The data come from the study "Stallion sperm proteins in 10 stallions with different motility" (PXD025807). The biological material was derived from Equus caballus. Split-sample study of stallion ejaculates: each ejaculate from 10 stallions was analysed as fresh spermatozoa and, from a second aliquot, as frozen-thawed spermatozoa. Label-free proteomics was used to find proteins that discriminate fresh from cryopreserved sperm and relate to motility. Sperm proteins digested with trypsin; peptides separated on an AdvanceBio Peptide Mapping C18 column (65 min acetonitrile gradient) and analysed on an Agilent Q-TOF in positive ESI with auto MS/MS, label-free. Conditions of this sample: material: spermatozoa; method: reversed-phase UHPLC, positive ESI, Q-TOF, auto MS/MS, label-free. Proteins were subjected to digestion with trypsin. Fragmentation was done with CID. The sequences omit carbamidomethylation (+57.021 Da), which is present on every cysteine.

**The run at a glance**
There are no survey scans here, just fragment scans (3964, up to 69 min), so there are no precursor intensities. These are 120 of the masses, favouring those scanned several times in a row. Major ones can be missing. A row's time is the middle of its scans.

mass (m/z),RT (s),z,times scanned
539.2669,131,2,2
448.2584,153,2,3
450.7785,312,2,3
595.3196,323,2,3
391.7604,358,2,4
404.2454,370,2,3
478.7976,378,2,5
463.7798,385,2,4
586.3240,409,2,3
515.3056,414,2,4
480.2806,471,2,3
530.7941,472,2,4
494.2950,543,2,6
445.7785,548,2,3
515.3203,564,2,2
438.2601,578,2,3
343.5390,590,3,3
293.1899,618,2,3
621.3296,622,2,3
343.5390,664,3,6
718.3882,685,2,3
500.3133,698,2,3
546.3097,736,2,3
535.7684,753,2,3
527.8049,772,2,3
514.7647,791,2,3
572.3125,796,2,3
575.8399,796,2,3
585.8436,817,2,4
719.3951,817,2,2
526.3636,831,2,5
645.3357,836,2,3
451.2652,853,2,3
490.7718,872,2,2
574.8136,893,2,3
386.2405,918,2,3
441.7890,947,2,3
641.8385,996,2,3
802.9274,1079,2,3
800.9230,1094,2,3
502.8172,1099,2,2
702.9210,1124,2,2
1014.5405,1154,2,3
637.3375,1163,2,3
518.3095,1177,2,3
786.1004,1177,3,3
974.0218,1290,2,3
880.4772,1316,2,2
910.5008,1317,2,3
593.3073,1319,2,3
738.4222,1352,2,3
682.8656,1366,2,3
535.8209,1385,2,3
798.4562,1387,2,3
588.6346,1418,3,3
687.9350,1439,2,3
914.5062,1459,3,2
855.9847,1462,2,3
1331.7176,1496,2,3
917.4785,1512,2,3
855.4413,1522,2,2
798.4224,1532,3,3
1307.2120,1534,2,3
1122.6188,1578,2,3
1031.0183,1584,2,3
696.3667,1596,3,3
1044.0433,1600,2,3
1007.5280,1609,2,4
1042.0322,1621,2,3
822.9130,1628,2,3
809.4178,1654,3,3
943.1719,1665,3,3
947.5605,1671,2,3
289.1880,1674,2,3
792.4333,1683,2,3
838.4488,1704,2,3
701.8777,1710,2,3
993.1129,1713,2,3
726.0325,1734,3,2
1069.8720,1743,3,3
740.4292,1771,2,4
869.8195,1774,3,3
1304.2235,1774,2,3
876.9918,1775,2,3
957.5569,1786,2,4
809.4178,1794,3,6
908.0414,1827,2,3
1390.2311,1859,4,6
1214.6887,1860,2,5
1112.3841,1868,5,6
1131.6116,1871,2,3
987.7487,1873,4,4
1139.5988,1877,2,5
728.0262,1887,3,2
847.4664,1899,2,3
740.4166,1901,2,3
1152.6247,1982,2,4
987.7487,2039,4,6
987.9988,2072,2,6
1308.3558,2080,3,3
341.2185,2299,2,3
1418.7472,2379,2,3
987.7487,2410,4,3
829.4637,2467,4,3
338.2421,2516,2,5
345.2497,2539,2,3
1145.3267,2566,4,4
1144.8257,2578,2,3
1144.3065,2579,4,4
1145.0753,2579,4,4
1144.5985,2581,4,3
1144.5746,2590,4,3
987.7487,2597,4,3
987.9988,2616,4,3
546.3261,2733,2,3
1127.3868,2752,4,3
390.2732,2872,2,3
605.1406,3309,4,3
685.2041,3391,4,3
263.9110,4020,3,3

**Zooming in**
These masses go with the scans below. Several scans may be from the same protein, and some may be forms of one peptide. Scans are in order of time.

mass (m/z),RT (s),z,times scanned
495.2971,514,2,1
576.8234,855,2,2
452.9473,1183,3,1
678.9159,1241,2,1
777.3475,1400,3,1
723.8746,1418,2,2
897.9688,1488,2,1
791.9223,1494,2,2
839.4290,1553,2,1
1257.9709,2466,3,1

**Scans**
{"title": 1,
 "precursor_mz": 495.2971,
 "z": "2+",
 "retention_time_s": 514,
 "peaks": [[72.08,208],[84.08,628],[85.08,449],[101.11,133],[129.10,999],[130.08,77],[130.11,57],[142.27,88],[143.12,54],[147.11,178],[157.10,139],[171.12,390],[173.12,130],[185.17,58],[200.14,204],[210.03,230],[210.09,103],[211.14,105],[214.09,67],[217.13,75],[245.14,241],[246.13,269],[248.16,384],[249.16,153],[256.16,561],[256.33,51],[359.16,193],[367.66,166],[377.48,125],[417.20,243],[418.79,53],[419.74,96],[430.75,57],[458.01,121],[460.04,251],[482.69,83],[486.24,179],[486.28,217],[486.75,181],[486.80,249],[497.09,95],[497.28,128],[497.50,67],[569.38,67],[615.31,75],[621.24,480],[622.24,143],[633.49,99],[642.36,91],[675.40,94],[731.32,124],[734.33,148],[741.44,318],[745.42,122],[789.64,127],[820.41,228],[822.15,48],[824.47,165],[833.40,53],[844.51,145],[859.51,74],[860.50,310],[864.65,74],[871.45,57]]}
Putative peptide: KQGLQVSTK at M+1 [less likely, 30%]; or ELDRVKTK at M+1 [less likely, 5%]
Source protein: Mediator complex subunit 12L (MED12L, F7CLM9), if the peptide is right
Peak identities for the leading candidate: y1 147.11 | y2 248.16 | y6 675.40 | y8 860.50 | y8^2+ 430.75 | y1-H2O 129.10 | y1-NH3 130.08 | b8-H2O 824.47 | a1 101.11 | precursor-NH3^2+ 486.28 | immonium V 72.08 | immonium K-NH3 84.08

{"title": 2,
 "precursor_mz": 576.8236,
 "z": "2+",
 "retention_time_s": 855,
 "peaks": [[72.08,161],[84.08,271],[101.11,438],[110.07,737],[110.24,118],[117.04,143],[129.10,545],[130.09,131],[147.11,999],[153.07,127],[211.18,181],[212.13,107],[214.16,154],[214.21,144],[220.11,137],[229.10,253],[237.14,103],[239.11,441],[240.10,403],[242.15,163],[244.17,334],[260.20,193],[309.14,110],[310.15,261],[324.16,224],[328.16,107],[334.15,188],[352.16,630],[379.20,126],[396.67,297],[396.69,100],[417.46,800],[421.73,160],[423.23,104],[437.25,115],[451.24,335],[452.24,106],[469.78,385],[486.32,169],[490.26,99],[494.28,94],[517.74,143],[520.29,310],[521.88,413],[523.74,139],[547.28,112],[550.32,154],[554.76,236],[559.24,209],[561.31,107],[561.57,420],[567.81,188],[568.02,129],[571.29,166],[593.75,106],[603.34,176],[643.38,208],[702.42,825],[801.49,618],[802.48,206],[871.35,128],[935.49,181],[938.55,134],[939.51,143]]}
Putative peptide: (+42.01)-ATHVVLNTGAK [almost certain, 99%]
Source protein: Aldo-keto reductase family 1 member B1 (AKR1B1, A0A3Q2HCD2)
Peak identities: y1 147.11 | y5 490.26 | y6 603.34 | y7 702.42 | y8 801.49 | y9 938.55 | y9^2+ 469.78 | y10^2+ 520.29 | b3 352.16 | b9 935.49 | y1-H2O 129.10 | b3-H2O 334.15 | a3 324.16 | precursor-H2O^2+ 567.81 | immonium V 72.08 | immonium K-NH3 84.08 | immonium K 101.11 | immonium H 110.07

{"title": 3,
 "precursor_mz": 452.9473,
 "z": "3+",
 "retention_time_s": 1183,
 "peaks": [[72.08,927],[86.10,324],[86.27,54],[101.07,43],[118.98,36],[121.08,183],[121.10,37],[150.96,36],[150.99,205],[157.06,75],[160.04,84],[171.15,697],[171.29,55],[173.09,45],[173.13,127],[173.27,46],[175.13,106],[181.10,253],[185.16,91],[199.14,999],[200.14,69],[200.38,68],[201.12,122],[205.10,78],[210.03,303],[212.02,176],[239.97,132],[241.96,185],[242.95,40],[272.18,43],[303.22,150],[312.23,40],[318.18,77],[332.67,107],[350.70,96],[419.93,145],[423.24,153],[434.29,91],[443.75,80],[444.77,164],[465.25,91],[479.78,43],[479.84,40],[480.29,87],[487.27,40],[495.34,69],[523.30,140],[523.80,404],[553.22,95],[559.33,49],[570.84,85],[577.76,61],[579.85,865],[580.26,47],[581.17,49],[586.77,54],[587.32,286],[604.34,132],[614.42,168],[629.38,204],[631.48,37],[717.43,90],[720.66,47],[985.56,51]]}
Putative peptide: VVISLQLTAEKR [almost certain, 99%]
Source protein: Peroxiredoxin-6 (PRDX6, F7AXI9)
Peak identities: y2 303.22 | y5 604.34 | y6 717.43 | y7^2+ 423.24 | y8^2+ 479.78 | y9^2+ 523.30 | y10^2+ 579.85 | y11^2+ 629.38 | y11^3+ 419.93 | b2 199.14 | b3 312.23 | y5-NH3 587.32 | y6-NH3^2+ 350.70 | y10-H2O^2+ 570.84 | a2 171.15 | internal-TA 173.09 | internal-IS-CO 173.13 | internal-IS 201.12 | immonium V 72.08 | immonium L/I 86.10 | immonium Q 101.07

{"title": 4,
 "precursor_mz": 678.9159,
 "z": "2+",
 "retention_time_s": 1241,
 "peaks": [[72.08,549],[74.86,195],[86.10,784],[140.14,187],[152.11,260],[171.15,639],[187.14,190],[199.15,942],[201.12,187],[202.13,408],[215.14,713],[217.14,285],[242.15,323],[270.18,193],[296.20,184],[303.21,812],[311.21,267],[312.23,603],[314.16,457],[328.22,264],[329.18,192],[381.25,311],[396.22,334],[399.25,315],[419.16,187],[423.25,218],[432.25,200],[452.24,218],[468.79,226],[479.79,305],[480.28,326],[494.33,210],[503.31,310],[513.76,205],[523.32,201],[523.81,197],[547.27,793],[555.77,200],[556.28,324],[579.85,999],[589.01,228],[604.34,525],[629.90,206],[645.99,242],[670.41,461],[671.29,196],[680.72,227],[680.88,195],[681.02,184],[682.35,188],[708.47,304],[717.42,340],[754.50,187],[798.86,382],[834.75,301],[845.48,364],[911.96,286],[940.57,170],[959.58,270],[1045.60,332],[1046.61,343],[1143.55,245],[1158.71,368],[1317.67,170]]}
Same neutral mass as scan 3, at another charge. Recurring here: scan 3's b2, b3, y2, y5, y6, y7^2+, y8^2+ and y10^2+.
Putative peptide: VVISLQLTAEKR [almost certain, 99%]
Source protein: Peroxiredoxin-6 (PRDX6, F7AXI9)
Peak identities: y2 303.21 | y3 432.25 | y5 604.34 | y6 717.42 | y7 845.48 | y7^2+ 423.25 | y8^2+ 479.79 | y9 1045.60 | y10^2+ 579.85 | b2 199.15 | b3 312.23 | b4 399.25 | y8-H2O 940.57 | b4-H2O 381.25 | b5-H2O 494.33 | a2 171.15 | precursor-NH3^2+ 670.41 | internal-IS 201.12 | internal-LQ 242.15 | internal-SLQ 329.18 | immonium V 72.08 | immonium L/I 86.10 | y9 iso1 1046.61

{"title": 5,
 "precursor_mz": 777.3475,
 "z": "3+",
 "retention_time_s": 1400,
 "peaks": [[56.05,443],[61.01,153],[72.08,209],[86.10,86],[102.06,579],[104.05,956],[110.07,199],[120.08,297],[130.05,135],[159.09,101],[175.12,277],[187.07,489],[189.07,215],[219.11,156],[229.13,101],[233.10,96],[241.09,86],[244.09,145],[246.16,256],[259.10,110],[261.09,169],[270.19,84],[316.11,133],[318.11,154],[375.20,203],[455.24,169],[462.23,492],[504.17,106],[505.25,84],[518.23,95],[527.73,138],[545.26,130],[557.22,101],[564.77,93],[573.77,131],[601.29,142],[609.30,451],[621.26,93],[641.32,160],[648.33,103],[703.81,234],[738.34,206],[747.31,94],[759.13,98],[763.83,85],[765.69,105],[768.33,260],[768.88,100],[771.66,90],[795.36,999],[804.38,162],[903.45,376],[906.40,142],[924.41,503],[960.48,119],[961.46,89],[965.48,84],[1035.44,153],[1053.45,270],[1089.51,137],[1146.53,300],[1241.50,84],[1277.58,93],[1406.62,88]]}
Putative peptide: AFVHWYVGEGMEEGEFSEAR [almost certain, 99%]
Source protein: Tubulin alpha chain (LOC100072403, A0A3Q2HH45)
Peak identities: y1 175.12 | y2 246.16 | y3 375.20 | y4 462.23 | y5 609.30 | y6 738.34 | y7 795.36 | y8 924.41 | y9 1053.45 | y11 1241.50 | y11^2+ 621.26 | y14^2+ 763.83 | b2 219.11 | b4 455.24 | b5 641.32 | b6 804.38 | b7 903.45 | b8 960.48 | b9 1089.51 | b9^2+ 545.26 | b10 1146.53 | b10^2+ 573.77 | b11 1277.58 | b12 1406.62 | b12^2+ 703.81 | b13^2+ 768.33 | y2-NH3 229.13 | y8-H2O 906.40 | y9-H2O 1035.44 | y9-H2O^2+ 518.23 | b10-H2O^2+ 564.77 | precursor-NH3^3+ 771.66 | internal-GE 187.07 | internal-GM 189.07 | internal-ME-CO 233.10 | internal-GEG 244.09 | internal-ME 261.09 | internal-EEG 316.11 | internal-EGM 318.11 | immonium V 72.08 | immonium E 102.06 | immonium M 104.05 | immonium H 110.07 | immonium F 120.08 | immonium W 159.09

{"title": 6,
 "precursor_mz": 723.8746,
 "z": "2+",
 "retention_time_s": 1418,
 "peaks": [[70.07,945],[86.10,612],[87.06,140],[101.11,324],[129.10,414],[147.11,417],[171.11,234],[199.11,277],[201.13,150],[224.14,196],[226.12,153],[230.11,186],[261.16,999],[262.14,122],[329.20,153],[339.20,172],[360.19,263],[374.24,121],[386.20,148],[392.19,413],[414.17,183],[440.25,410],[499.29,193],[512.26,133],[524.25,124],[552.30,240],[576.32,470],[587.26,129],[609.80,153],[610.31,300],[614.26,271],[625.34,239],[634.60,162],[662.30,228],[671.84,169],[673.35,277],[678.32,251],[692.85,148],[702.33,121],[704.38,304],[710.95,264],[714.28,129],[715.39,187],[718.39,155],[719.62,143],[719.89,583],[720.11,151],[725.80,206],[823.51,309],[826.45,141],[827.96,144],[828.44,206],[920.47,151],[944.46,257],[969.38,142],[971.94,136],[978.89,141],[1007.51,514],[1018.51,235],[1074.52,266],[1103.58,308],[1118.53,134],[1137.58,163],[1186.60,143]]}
Putative peptide: TPLQSCLAAMINK [almost certain, 99%]
Source protein: IQ domain-containing protein N (A0A9L0S995)
Peak identities: y1 147.11 | y2 261.16 | y3 374.24 | y5 576.32 | y8 920.47 | y9 1007.51 | y12^2+ 673.35 | b2 199.11 | b4 440.25 | b11 1186.60 | y1-H2O 129.10 | y10-NH3 1118.53 | a2 171.11 | internal-PLQ 339.20 | immonium P 70.07 | immonium L/I 86.10 | immonium K 101.11

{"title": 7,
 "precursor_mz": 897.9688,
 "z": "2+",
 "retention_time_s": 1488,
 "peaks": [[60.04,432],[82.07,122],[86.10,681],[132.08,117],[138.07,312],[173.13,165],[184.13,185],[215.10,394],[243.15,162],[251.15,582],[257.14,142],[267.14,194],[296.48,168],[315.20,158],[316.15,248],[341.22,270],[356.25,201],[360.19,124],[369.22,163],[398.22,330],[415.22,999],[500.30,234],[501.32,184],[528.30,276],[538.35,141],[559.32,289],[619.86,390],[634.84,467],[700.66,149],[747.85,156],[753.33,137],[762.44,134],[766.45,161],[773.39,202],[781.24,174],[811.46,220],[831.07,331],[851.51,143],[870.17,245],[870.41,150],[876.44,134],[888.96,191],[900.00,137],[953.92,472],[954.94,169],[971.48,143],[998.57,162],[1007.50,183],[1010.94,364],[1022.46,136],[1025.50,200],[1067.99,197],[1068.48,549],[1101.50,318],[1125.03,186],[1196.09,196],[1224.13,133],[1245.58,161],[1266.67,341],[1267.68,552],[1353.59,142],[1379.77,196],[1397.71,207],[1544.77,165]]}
Putative peptide: no peptide assigned

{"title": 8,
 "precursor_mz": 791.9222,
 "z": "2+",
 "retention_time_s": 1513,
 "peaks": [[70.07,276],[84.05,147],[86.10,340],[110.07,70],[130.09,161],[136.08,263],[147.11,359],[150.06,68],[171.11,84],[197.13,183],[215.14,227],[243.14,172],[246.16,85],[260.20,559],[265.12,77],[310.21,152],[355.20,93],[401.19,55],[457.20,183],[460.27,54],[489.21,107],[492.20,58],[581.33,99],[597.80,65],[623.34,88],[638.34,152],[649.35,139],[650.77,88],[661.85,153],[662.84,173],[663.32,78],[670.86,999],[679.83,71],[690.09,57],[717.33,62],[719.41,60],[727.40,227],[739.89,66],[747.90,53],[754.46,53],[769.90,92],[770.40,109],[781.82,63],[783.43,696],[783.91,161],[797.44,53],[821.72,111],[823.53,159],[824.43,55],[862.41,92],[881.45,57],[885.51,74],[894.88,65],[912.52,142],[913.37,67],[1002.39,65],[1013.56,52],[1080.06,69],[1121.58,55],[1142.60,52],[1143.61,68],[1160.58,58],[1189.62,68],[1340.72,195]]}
Putative peptide: YLGKEGWAPASYLK [more likely than not, 70%]
Source protein: SH3 and PX domain-containing protein 2A (SH3PXD2A, A0A5F5PVP3), if the peptide is right
Peak identities: y1 147.11 | y2 260.20 | y5 581.33 | y10 1121.58 | b11 1160.58 | y1-NH3 130.09 | precursor-NH3^2+ 783.43 | immonium P 70.07 | immonium E-H2O 84.05 | immonium L/I 86.10 | immonium Y 136.08

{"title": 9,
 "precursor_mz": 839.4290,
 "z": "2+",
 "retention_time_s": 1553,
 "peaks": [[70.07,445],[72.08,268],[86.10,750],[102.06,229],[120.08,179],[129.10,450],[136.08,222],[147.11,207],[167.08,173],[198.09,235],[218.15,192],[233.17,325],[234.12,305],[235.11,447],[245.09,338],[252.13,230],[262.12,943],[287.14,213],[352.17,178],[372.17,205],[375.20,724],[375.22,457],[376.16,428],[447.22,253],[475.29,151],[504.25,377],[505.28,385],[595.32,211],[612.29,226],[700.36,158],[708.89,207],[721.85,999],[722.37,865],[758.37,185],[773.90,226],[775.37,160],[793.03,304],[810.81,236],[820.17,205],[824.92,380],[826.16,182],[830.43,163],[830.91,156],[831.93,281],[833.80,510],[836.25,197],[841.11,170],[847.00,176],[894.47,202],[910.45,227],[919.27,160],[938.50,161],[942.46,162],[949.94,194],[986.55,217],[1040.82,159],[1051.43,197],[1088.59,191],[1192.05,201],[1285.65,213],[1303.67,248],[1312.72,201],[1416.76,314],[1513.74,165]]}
Putative peptide: NFINTNAADVIMGVAK [highly likely, 90%]
Source protein: Enkurin, TRPC channel interacting protein (ENKUR, F6VQA4)
Peak identities: y1 147.11 | y2 218.15 | y5 505.28 | y11 1088.59 | y12^2+ 595.32 | y13 1303.67 | y14 1416.76 | y14^2+ 708.89 | b2 262.12 | b3 375.20 | b7 775.37 | y1-H2O 129.10 | y13-H2O 1285.65 | y14-NH3^2+ 700.36 | y15-NH3^2+ 773.90 | b2-NH3 245.09 | b15-H2O 1513.74 | a2 234.12 | precursor-H2O^2+ 830.43 | precursor-NH3^2+ 830.91 | internal-TNA 287.14 | immonium V 72.08 | immonium L/I 86.10 | immonium F 120.08

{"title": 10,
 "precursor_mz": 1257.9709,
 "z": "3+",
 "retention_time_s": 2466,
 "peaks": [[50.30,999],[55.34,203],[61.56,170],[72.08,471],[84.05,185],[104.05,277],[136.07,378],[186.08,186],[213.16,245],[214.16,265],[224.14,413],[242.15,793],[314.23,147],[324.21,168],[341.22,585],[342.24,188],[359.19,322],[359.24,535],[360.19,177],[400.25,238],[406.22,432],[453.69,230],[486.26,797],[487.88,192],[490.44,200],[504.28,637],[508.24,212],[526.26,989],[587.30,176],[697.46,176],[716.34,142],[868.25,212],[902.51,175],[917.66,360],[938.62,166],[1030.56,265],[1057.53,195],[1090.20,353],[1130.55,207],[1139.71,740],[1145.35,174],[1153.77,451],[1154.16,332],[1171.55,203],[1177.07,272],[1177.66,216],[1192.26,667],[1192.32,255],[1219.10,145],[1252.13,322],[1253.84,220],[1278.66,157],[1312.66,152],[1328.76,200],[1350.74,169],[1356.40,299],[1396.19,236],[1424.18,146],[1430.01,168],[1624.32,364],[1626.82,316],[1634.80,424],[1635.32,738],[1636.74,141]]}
Putative peptide: not identified

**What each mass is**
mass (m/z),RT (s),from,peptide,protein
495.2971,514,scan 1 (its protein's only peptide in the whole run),KQGLQVSTK at M+1 (only a guess),"MED12L, if the peptide is right (rests on one peptide)"
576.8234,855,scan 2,(+42.01)-ATHVVLNTGAK,AKR1B1
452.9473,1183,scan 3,VVISLQLTAEKR,PRDX6
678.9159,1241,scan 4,VVISLQLTAEKR,PRDX6
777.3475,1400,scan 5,AFVHWYVGEGMEEGEFSEAR,Tubulin alpha chain (A0A3Q2HH45)
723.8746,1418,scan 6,TPLQSCLAAMINK,IQ domain-containing protein N (A0A9L0S995)
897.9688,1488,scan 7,unassigned,-
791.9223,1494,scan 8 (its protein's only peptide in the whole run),YLGKEGWAPASYLK (uncertain),"SH3PXD2A, if the peptide is right (rests on one peptide)"
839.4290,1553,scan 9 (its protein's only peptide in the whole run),NFINTNAADVIMGVAK,ENKUR (rests on one peptide)
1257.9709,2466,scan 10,unassigned,-